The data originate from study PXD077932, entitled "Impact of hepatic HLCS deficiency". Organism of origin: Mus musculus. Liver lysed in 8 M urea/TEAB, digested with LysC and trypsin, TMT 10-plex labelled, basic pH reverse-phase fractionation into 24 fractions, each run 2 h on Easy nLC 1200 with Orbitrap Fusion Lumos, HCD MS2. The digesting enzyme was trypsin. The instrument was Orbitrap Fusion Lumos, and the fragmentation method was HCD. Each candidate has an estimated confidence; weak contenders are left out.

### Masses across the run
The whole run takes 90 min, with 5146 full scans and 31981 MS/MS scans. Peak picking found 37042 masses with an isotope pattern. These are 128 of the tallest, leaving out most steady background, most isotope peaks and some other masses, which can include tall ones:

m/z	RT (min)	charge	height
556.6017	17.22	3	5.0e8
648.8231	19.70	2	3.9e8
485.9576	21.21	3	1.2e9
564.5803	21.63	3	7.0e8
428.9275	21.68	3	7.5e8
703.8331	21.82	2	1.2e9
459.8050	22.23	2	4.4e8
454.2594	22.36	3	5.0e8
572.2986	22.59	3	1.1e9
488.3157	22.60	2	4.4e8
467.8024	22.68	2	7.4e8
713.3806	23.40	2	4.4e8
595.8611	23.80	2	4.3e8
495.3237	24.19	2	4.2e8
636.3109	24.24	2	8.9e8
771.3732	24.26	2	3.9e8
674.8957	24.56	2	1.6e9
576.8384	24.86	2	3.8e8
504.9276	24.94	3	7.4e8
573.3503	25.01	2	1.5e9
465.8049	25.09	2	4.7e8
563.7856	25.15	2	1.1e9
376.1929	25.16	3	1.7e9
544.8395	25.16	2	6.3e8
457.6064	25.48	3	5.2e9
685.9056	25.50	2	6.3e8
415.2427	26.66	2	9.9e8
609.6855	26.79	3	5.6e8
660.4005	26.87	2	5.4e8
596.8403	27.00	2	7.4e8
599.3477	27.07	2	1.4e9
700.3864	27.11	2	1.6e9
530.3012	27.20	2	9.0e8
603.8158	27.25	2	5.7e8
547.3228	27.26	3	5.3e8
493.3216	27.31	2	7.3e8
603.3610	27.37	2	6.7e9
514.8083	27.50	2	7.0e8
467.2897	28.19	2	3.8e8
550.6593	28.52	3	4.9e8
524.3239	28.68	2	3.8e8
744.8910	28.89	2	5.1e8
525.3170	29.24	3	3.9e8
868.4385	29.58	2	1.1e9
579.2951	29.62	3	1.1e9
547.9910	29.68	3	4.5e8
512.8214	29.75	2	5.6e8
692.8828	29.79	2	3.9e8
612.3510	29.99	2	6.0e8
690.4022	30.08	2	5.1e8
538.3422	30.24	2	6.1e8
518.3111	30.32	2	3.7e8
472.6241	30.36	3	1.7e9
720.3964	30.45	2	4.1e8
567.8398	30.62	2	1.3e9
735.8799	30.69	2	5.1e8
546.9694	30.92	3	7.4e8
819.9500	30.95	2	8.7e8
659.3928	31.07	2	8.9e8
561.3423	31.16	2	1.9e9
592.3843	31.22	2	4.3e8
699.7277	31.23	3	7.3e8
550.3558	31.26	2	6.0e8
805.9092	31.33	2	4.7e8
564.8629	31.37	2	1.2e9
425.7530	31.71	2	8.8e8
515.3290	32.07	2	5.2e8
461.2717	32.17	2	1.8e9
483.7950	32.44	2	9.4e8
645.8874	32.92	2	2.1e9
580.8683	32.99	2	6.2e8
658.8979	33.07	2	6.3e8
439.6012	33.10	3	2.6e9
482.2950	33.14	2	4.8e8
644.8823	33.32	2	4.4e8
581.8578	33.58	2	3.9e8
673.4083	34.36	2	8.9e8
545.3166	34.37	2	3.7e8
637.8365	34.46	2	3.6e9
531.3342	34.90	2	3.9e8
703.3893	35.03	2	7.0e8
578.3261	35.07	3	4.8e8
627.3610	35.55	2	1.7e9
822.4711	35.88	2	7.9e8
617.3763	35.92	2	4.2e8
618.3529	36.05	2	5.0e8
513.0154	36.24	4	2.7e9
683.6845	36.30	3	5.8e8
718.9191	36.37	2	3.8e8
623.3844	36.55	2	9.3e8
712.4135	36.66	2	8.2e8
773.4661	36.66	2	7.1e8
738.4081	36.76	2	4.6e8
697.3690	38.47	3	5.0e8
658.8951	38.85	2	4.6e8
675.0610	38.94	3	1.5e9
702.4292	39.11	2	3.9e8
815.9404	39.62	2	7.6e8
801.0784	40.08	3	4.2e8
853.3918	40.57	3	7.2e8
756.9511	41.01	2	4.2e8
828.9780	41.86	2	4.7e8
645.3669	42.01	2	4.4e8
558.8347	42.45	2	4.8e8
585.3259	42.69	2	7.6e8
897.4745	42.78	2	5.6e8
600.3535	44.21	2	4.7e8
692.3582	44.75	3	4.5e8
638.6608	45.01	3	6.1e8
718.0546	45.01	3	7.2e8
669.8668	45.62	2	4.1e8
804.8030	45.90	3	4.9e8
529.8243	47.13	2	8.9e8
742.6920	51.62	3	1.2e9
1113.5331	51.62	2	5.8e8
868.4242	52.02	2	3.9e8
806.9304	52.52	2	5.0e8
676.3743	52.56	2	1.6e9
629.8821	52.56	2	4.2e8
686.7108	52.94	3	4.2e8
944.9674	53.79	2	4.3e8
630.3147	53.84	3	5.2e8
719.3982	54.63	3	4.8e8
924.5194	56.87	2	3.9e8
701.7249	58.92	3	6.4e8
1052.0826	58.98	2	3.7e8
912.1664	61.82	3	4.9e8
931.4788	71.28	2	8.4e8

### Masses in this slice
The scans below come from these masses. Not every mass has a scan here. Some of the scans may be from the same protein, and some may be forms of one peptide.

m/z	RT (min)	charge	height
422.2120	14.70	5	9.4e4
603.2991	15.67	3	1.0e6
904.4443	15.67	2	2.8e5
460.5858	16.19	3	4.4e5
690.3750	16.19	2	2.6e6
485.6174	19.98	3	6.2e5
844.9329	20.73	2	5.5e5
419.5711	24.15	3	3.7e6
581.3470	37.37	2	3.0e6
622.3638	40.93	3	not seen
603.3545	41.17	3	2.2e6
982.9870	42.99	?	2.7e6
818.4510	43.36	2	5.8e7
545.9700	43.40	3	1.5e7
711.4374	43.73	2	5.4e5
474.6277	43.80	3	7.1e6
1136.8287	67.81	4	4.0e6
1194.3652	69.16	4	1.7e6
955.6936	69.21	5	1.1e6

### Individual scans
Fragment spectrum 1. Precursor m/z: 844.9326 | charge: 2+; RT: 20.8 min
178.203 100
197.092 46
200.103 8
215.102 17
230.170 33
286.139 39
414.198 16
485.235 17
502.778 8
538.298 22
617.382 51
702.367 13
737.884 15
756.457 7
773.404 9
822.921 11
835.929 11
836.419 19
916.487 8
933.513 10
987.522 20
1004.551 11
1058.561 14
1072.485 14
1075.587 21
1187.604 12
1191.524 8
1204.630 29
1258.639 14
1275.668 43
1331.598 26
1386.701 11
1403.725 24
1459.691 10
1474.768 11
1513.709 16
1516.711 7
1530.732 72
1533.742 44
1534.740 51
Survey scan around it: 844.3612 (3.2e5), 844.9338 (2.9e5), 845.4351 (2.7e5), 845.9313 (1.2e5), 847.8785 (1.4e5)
ID: [Acetyl]-TAAQAEAAC[Carbamidomethyl]RPSGK[TMT6plex] (prob. 99%)
Annotated peaks: 197.09 [b2-18], 200.10 [internal AQ], 215.10 [b2], 230.17 [cleaved tag], 286.14 [b3], 414.20 [b4], 485.24 [b5], 502.78 [y7^2], 538.30 [y8^2], 617.38 [y4], 702.37 [y11^2], 737.88 [y12^2], 756.46 [y5-17], 773.40 [y13^2], 835.93 [parent-18^2], 836.42 [parent-17^2], 916.49 [y6-17], 933.51 [y6], 987.52 [y7-17], 1004.55 [y7], 1058.56 [y8-17], 1072.49 [b10], 1075.59 [y8], 1187.60 [y9-17], 1204.63 [y9], 1258.64 [y10-17], 1275.67 [y10], 1386.70 [y11-17], 1403.73 [y11], 1474.77 [y12]

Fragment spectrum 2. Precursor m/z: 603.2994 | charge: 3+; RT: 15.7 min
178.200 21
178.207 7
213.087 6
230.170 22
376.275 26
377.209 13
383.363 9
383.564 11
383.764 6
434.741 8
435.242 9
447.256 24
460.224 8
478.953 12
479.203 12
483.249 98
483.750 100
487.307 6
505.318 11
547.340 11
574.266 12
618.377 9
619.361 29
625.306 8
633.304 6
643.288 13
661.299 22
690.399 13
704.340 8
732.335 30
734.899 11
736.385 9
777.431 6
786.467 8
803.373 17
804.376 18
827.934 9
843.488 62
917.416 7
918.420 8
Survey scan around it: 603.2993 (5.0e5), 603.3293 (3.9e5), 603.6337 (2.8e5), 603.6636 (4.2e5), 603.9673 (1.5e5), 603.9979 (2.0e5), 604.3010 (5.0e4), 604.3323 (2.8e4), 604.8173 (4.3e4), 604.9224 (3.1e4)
ID: [TMT6plex]-DDNSAANNSANEK[TMT6plex] (prob. 99%)
Annotated peaks: 230.17 [cleaved tag], 376.28 [y1], 460.22 [b2], 487.31 [y2-18], 505.32 [y2], 574.27 [b3], 619.36 [y3], 633.30 [a4], 643.29 [b4-18], 661.30 [b4], 690.40 [y4], 704.34 [a5], 732.34 [b5], 777.43 [y5], 803.37 [b6], 917.42 [b7], 918.42 [b7 isotope]

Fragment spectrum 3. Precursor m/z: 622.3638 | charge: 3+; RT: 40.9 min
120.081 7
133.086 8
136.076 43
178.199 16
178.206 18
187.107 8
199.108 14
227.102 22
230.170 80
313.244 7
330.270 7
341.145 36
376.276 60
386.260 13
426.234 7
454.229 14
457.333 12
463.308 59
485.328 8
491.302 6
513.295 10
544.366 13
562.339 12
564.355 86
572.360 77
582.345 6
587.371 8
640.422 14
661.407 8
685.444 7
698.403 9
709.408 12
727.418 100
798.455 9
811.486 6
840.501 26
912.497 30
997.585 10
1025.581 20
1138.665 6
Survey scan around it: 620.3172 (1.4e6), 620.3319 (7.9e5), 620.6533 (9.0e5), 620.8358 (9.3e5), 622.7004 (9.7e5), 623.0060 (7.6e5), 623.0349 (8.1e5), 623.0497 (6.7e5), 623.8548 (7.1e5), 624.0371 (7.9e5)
ID: DVK[TMT6plex]PENLLYTSK[TMT6plex] (prob. 99%)
Annotated peaks: 136.08 [imm Y], 187.11 [a2], 199.11 [internal PE-28], 227.10 [internal PE], 230.17 [cleaved tag], 341.15 [internal PEN], 376.28 [y1], 454.23 [internal PENL], 457.33 [internal VK[TMT6plex]], 463.31 [y2], 513.30 [b7^2], 544.37 [a3], 564.36 [y3], 572.36 [b3], 698.40 [internal K[TMT6plex]PEN], 709.41 [y4-18], 727.42 [y4], 798.46 [b5], 840.50 [y5], 912.50 [b6], 997.59 [a7], 1025.58 [b7], 1138.67 [b8]

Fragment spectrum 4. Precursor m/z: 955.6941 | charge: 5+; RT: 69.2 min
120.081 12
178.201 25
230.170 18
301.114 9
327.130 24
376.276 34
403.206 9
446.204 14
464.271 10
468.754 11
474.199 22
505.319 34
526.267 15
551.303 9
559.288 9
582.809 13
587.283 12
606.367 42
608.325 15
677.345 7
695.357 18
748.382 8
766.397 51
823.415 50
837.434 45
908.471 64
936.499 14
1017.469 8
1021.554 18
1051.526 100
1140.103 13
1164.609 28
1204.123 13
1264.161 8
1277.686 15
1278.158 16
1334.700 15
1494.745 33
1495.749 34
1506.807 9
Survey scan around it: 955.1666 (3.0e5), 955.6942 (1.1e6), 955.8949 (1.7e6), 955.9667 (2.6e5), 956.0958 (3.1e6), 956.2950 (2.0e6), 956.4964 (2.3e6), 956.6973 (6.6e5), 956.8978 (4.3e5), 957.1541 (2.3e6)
ID: [TMT6plex]-AYSGSQIDILIDQGK[TMT6plex]DDEFLSN[Deamidated]GQLLPDNFIAAC[Carbamidomethyl]TEK[TMT6plex] (prob. 85%); else [TMT6plex]-AYSGSQIDILIDQ[Deamidated]GK[TMT6plex]DDEFLSNGQLLPDNFIAAC[Carbamidomethyl]TEK[TMT6plex] (prob. 5%)
Annotated peaks, assuming the first: 120.08 [imm F], 230.17 [cleaved tag], 301.11 [internal DQG], 327.13 [internal PDN], 376.28 [y1], 464.27 [b2], 474.20 [internal PDNF], 505.32 [y2], 551.30 [b3], 587.28 [internal PDNFI], 606.37 [y3], 608.33 [b4], 677.35 [b5-18], 695.36 [b5], 748.38 [y4-18], 766.40 [y4], 823.42 [b6], 837.43 [y5], 908.47 [y6], 936.50 [b7], 1021.55 [y7], 1051.53 [b8], 1164.61 [b9], 1204.12 [b18^2], 1277.69 [b10], 1494.75 [y11], 1495.75 [y11 isotope]

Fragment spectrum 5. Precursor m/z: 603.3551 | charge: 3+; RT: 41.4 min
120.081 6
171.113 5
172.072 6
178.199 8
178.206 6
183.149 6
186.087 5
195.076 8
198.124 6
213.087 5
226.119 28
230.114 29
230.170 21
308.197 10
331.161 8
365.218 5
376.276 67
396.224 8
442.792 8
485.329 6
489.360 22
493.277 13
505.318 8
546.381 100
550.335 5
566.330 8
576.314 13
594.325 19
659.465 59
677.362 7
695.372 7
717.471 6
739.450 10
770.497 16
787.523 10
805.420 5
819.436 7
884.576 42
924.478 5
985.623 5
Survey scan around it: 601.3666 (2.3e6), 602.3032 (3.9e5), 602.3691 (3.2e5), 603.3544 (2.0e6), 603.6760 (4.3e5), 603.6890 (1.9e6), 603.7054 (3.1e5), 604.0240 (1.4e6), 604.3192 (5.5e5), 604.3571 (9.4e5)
ID: TQTPPLGQTPQLGLK[TMT6plex] (prob. 99%)
Annotated peaks: 171.11 [internal LG], 186.09 [internal GQ], 198.12 [internal PQ-28], 213.09 [b2-17], 226.12 [internal PQ], 230.11 [b2], 230.17 [cleaved tag], 308.20 [internal PPL], 331.16 [b3], 365.22 [internal PPLG], 376.28 [y1], 396.22 [internal PLGQ], 442.79 [y6^2], 489.36 [y2], 493.28 [internal PPLGQ], 546.38 [y3], 594.33 [internal PPLGQT], 659.47 [y4], 677.36 [b7-18], 695.37 [b7], 739.45 [y12^2], 770.50 [y5-17], 787.52 [y5], 805.42 [b8-18], 884.58 [y6], 924.48 [b9], 985.62 [y7]

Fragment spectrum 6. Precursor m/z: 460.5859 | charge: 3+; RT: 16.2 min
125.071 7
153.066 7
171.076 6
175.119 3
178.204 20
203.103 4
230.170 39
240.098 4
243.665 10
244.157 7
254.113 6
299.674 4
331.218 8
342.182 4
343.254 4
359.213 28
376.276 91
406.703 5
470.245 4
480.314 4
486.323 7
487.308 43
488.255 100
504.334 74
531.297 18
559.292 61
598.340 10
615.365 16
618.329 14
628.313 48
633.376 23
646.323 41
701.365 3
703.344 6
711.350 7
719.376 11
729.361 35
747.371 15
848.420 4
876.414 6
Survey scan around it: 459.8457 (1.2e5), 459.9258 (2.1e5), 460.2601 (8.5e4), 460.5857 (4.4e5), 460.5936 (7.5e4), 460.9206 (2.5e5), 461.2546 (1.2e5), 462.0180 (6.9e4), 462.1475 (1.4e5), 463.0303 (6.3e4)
ID: [TMT6plex]-EEASTEQK[TMT6plex] (prob. 99%)
Annotated peaks: 230.17 [cleaved tag], 244.16 [y2-17^2], 331.22 [a1], 359.21 [b1], 376.28 [y1], 470.25 [b2-18], 486.32 [y2-18], 487.31 [y2-17], 488.26 [b2], 504.33 [y2], 531.30 [a3], 559.29 [b3], 615.37 [y3-18], 618.33 [a4], 628.31 [b4-18], 633.38 [y3], 646.32 [b4], 719.38 [a5], 729.36 [b5-18], 747.37 [b5], 848.42 [a6], 876.41 [b6]

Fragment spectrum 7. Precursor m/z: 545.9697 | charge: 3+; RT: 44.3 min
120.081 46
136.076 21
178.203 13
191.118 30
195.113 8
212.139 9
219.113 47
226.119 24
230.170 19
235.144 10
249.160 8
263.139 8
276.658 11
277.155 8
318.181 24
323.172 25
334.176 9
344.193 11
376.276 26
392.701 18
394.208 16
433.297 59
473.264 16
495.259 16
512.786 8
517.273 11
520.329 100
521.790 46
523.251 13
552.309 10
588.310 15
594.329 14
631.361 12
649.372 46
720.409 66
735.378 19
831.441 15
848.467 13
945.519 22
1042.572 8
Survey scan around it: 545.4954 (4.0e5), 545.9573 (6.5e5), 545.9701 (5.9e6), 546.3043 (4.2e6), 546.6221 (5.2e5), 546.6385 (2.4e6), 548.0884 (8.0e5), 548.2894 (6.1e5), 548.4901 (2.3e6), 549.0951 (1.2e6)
ID: FAVYLPPQAESGK[TMT6plex] (prob. 99%)
Annotated peaks: 120.08 [imm F], 136.08 [imm Y], 191.12 [a2], 195.11 [internal PP], 219.11 [b2], 226.12 [internal PQ], 230.17 [cleaved tag], 235.14 [internal VY-28], 249.16 [internal YL-28], 263.14 [internal VY], 277.16 [internal YL], 318.18 [b3], 323.17 [internal PPQ], 334.18 [internal AVY], 376.28 [y1], 394.21 [internal PPQA], 433.30 [y2], 473.26 [y7^2], 512.79 [y8-18^2], 520.33 [y3], 521.79 [y8^2], 523.25 [internal PPQAE], 594.33 [b5], 631.36 [y4-18], 649.37 [y4], 720.41 [y5], 831.44 [y6-17], 848.47 [y6], 945.52 [y7], 1042.57 [y8]

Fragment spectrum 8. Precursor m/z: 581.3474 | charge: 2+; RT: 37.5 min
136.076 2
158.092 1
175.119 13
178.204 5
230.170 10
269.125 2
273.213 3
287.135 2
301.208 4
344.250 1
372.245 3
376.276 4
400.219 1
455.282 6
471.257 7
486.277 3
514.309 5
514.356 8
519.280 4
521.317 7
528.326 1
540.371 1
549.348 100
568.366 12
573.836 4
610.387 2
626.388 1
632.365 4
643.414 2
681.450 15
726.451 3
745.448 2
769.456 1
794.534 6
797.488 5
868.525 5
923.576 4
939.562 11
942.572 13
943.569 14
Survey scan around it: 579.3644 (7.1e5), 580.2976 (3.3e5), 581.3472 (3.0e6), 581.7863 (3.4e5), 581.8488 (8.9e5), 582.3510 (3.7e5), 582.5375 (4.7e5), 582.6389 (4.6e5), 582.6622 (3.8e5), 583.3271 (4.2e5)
ID: [TMT6plex]-AAM[Oxidation]ILLER (prob. 90%)
Annotated peaks: 158.09 [y1-17], 175.12 [y1], 230.17 [cleaved tag], 273.21 [a1], 287.14 [y2-17], 301.21 [b1], 344.25 [a2], 372.25 [b2], 400.22 [y3-17], 455.28 [b3-64], 519.28 [b3], 549.35 [parent-64^2], 568.37 [b4-64], 626.39 [y5-17], 632.37 [b4], 643.41 [y5], 681.45 [b5-64], 726.45 [y6-64], 745.45 [b5], 794.53 [b6-64], 797.49 [y7-64], 923.58 [b7-64]

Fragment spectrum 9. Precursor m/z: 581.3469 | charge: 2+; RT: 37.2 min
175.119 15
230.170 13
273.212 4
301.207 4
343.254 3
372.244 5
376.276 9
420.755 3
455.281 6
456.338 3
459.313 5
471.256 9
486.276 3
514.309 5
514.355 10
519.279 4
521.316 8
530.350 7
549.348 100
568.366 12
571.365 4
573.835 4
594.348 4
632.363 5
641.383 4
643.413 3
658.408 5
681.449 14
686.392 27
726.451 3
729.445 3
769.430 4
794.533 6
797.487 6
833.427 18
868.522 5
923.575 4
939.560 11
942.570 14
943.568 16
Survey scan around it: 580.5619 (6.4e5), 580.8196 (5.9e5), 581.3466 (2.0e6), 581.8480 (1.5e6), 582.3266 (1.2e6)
The same precursor as scan 8 and at about the same time. The peaks in common include that scan's b1, b2, b3, b4, y1 and y5.
ID: [TMT6plex]-AAM[Oxidation]ILLER (prob. 90%)
Annotated peaks: 175.12 [y1], 230.17 [cleaved tag], 273.21 [a1], 301.21 [b1], 372.24 [b2], 455.28 [b3-64], 519.28 [b3], 549.35 [parent-64^2], 568.37 [b4-64], 632.36 [b4], 643.41 [y5], 681.45 [b5-64], 726.45 [y6-64], 794.53 [b6-64], 797.49 [y7-64], 923.58 [b7-64]

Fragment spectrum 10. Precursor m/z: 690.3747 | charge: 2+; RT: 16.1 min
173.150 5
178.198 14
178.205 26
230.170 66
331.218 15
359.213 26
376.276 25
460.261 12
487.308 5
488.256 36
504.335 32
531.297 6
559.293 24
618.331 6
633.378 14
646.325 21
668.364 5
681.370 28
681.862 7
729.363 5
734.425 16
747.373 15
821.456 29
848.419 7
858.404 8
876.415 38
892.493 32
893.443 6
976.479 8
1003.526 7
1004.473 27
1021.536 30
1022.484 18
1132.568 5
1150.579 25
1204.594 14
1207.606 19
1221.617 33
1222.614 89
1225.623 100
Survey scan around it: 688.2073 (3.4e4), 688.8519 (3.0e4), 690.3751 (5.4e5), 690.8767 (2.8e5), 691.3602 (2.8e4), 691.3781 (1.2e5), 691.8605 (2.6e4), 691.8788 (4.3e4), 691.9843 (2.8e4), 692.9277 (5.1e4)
Same neutral mass as scan 6, in a different charge state and at about the same time. Recurring here: that scan's b2, b3, b4, b5, b6, y1, y2 and y3.
ID: [TMT6plex]-EEASTEQK[TMT6plex] (prob. 99%)
Annotated peaks: 230.17 [cleaved tag], 331.22 [a1], 359.21 [b1], 376.28 [y1], 460.26 [a2], 487.31 [y2-17], 488.26 [b2], 504.34 [y2], 531.30 [a3], 559.29 [b3], 618.33 [a4], 633.38 [y3], 646.33 [b4], 681.37 [parent-18^2], 681.86 [parent-17^2], 729.36 [b5-18], 734.43 [y4], 747.37 [b5], 821.46 [y5], 848.42 [a6], 858.40 [b6-18], 876.42 [b6], 892.49 [y6], 976.48 [a7], 1003.53 [y7-18], 1004.47 [b7], 1021.54 [y7]

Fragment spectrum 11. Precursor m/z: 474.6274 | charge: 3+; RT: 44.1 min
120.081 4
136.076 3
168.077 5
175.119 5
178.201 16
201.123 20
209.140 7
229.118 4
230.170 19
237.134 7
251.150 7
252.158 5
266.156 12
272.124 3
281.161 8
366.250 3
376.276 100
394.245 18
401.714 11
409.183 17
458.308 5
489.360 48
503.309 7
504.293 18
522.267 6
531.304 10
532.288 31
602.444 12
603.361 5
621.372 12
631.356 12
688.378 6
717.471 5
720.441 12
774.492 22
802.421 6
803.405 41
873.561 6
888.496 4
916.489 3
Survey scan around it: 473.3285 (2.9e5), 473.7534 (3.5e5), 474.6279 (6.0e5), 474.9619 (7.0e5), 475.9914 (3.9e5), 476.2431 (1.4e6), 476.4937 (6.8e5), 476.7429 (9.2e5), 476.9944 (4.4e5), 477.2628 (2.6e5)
ID: QGLLHVGDIIK[TMT6plex] (prob. 99%)
Annotated peaks: 168.08 [b2-18], 201.12 [internal DI-28], 209.14 [internal HV-28], 229.12 [internal DI], 230.17 [cleaved tag], 237.13 [internal HV], 251.15 [internal LH], 266.16 [b5-18^2], 272.12 [internal VGD], 281.16 [b3-18], 376.28 [y1], 394.25 [b4-18], 401.71 [b8-18^2], 409.18 [internal HVGD], 489.36 [y2], 531.30 [b5-18], 532.29 [b5-17], 602.44 [y3], 631.36 [b6-17], 688.38 [b7-17], 717.47 [y4], 774.49 [y5], 802.42 [b8-18], 803.41 [b8-17], 873.56 [y6], 916.49 [b9-17]

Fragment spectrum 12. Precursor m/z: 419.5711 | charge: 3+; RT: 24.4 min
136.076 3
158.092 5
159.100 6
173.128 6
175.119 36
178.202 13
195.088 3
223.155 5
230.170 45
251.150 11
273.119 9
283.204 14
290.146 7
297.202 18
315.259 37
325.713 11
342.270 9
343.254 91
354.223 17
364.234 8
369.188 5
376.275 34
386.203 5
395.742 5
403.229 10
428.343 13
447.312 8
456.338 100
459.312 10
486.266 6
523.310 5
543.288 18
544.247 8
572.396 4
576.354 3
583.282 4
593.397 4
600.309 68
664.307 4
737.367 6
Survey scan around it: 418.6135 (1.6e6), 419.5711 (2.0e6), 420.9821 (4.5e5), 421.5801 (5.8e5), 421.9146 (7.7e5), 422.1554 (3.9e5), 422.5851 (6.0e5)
ID: [TMT6plex]-ILHGGM[Oxidation]IDR (prob. 99%)
Annotated peaks: 158.09 [y1-17], 175.12 [y1], 195.09 [internal HG], 223.16 [internal LH-28], 230.17 [cleaved tag], 251.15 [internal LH], 273.12 [y2-17], 290.15 [y2], 297.20 [b3^2], 315.26 [a1], 325.71 [b4^2], 343.25 [b1], 354.22 [b5^2], 386.20 [y3-17], 403.23 [y3], 428.34 [a2], 456.34 [b2], 486.27 [y4-64], 543.29 [y5-64], 593.40 [b3], 600.31 [y6-64], 664.31 [y6], 737.37 [y7-64]

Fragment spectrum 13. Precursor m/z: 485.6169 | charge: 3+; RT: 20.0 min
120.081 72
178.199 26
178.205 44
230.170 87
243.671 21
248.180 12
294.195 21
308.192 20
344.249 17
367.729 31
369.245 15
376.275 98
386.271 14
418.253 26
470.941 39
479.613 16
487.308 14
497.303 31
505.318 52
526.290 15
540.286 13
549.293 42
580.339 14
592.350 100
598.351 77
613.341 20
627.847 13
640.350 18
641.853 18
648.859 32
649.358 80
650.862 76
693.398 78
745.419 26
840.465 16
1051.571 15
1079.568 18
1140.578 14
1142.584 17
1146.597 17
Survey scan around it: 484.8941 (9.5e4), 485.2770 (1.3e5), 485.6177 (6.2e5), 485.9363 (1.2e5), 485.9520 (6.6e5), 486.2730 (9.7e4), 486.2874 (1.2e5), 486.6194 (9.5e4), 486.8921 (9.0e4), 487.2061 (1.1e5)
ID: [TMT6plex]-RQTFTSEK[TMT6plex] (prob. 99%)
Annotated peaks: 120.08 [imm F], 230.17 [cleaved tag], 308.19 [b3^2], 376.28 [y1], 386.27 [b1], 479.61 [parent-18^3], 487.31 [y2-18], 497.30 [b2-17], 505.32 [y2], 526.29 [y7-18^2], 540.29 [b7^2], 592.35 [y3], 598.35 [b3-17], 693.40 [y4], 745.42 [b4-17], 840.47 [y5], 1051.57 [y7-18], 1079.57 [b7]

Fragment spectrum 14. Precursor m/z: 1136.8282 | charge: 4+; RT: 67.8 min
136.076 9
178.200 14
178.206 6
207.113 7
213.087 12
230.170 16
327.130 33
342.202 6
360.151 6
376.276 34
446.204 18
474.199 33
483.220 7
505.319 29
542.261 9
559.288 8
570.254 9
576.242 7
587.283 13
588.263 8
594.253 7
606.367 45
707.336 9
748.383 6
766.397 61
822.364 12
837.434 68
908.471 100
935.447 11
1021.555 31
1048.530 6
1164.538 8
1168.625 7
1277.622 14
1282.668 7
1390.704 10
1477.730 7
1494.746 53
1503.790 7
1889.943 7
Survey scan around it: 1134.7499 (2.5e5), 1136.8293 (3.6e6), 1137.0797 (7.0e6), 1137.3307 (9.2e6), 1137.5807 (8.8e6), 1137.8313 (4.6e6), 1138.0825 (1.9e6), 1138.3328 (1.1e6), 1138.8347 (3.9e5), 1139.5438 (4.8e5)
Relative to scan 4, the neutral mass is about 230.15 Da lighter. Shared peaks include scan 4's y1, y2, y3, y4, y5, y6, y7 and y11.
ID: AYSGSQIDILIDQGK[TMT6plex]DDEFLSNGQLLPDNFIAAC[Carbamidomethyl]TEK[TMT6plex] (prob. 90%)
Annotated peaks: 136.08 [imm Y], 207.11 [a2], 213.09 [internal PD], 230.17 [cleaved tag], 327.13 [internal PDN], 342.20 [internal IDI], 360.15 [internal SGSQ], 376.28 [y1], 474.20 [internal PDNF], 505.32 [y2], 576.24 [b6-18], 587.28 [internal PDNFI], 594.25 [b6], 606.37 [y3], 707.34 [b7], 748.38 [y4-18], 766.40 [y4], 822.36 [b8], 837.43 [y5], 908.47 [y6], 935.45 [b9], 1021.56 [y7], 1048.53 [b10], 1168.63 [y8], 1282.67 [y9], 1477.73 [y11-17], 1494.75 [y11], 1889.94 [b33^2]

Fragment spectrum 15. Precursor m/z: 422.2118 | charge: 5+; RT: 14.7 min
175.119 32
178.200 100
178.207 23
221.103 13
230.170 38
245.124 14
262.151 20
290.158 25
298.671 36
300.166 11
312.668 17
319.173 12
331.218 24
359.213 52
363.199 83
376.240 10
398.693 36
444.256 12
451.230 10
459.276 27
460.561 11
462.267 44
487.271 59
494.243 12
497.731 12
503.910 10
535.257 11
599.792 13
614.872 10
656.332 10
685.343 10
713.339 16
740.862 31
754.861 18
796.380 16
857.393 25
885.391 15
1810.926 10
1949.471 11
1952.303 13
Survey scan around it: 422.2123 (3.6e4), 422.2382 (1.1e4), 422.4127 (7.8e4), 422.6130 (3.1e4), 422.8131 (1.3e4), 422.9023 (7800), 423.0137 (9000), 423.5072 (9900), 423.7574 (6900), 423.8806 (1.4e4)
ID: [TMT6plex]-EQHGDLC[Carbamidomethyl]RPGEHVTSR (prob. 99%)
Annotated peaks: 175.12 [y1], 230.17 [cleaved tag], 245.12 [y2-17], 262.15 [y2], 300.17 [y5^2], 312.67 [b3^2], 331.22 [a1], 359.21 [b1], 363.20 [y3], 398.69 [b5^2], 444.26 [y4-18], 459.28 [a2], 460.56 [b10^3], 462.27 [y4], 487.27 [b2], 599.79 [y10^2], 656.33 [y11^2], 754.86 [b11^2], 796.38 [b5]

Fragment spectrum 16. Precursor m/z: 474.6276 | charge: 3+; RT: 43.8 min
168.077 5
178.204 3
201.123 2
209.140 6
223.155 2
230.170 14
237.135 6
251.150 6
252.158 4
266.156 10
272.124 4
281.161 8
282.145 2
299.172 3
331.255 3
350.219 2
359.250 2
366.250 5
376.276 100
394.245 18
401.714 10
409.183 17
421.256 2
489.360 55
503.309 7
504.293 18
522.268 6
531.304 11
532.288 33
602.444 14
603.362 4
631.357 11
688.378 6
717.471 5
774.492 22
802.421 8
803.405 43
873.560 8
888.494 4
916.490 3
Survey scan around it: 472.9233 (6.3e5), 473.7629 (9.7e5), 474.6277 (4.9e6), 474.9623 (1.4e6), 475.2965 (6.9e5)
The same precursor as scan 11 and at about the same time. Recurring here: scan 11's y1, y2, y3, y4, y5 and y6.
ID: QGLLHVGDIIK[TMT6plex] (prob. 99%)
Annotated peaks: 168.08 [b2-18], 209.14 [internal HV-28], 223.16 [internal LH-28], 230.17 [cleaved tag], 237.14 [internal HV], 251.15 [internal LH], 266.16 [b5-18^2], 272.12 [internal VGD], 281.16 [b3-18], 282.15 [b3-17], 299.17 [b3], 350.22 [internal LHV], 359.25 [y1-17], 376.28 [y1], 394.25 [b4-18], 401.71 [b8-18^2], 409.18 [internal HVGD], 421.26 [internal GLLH], 489.36 [y2], 531.30 [b5-18], 532.29 [b5-17], 602.44 [y3], 631.36 [b6-17], 688.38 [b7-17], 717.47 [y4], 774.49 [y5], 802.42 [b8-18], 803.41 [b8-17], 873.56 [y6], 916.49 [b9-17]

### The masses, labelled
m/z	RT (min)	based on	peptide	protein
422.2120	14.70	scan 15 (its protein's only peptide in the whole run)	[TMT6plex]-EQHGDLC[Carbamidomethyl]RPGEHVTSR	Mtmr3 (rests on one peptide)
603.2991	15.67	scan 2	[TMT6plex]-DDNSAANNSANEK[TMT6plex]	Eif4g2
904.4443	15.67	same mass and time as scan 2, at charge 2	[TMT6plex]-DDNSAANNSANEK[TMT6plex]	Eif4g2
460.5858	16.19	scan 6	[TMT6plex]-EEASTEQK[TMT6plex]	Slc2a2
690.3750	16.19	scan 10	[TMT6plex]-EEASTEQK[TMT6plex]	Slc2a2
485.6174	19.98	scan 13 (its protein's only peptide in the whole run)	[TMT6plex]-RQTFTSEK[TMT6plex]	Gcn1 (rests on one peptide)
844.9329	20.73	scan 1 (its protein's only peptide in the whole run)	[Acetyl]-TAAQAEAAC[Carbamidomethyl]RPSGK[TMT6plex]	Il1rn (rests on one peptide)
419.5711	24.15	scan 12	[TMT6plex]-ILHGGM[Oxidation]IDR	Pals2
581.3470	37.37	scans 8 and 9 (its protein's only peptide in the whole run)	[TMT6plex]-AAM[Oxidation]ILLER	Rbks (rests on one peptide)
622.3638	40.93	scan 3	DVK[TMT6plex]PENLLYTSK[TMT6plex]	Mapkapk2 (or a close relative)
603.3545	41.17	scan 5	TQTPPLGQTPQLGLK[TMT6plex]	Eif4g2
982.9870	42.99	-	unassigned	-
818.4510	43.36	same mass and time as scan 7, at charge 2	FAVYLPPQAESGK[TMT6plex]	Esd
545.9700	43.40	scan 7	FAVYLPPQAESGK[TMT6plex]	Esd
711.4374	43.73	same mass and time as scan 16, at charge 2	QGLLHVGDIIK[TMT6plex]	Pals2 (or a close relative)
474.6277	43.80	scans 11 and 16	QGLLHVGDIIK[TMT6plex]	Pals2 (or a close relative)
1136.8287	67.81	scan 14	AYSGSQIDILIDQGK[TMT6plex]DDEFLSNGQLLPDNFIAAC[Carbamidomethyl]TEK[TMT6plex]	Esd
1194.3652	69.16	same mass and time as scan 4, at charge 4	[TMT6plex]-AYSGSQIDILIDQGK[TMT6plex]DDEFLSN[Deamidated]GQLLPDNFIAAC[Carbamidomethyl]TEK[TMT6plex] (site uncertain)	Esd
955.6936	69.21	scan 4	[TMT6plex]-AYSGSQIDILIDQGK[TMT6plex]DDEFLSN[Deamidated]GQLLPDNFIAAC[Carbamidomethyl]TEK[TMT6plex] (site uncertain)	Esd

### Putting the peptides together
- Scans 2 and 5: 2 peptides of Eukaryotic translation initiation factor 4 gamma 2 (Eif4g2, Q62448). These scans cover residues 59-71 and 505-519 of its 906 residues.
- Scans 4, 7 and 14: 2 peptides of S-formylglutathione hydrolase (Esd, Q9R0P3). These scans cover residues 32-44 and 210-246 of its 282 residues.
- Scans 11, 12 and 16: 2 peptides of Protein PALS2 (Pals2, Q9JLB0). These scans cover residues 156-175 of its 553 residues. 1 of the peptides could also come from a close relative.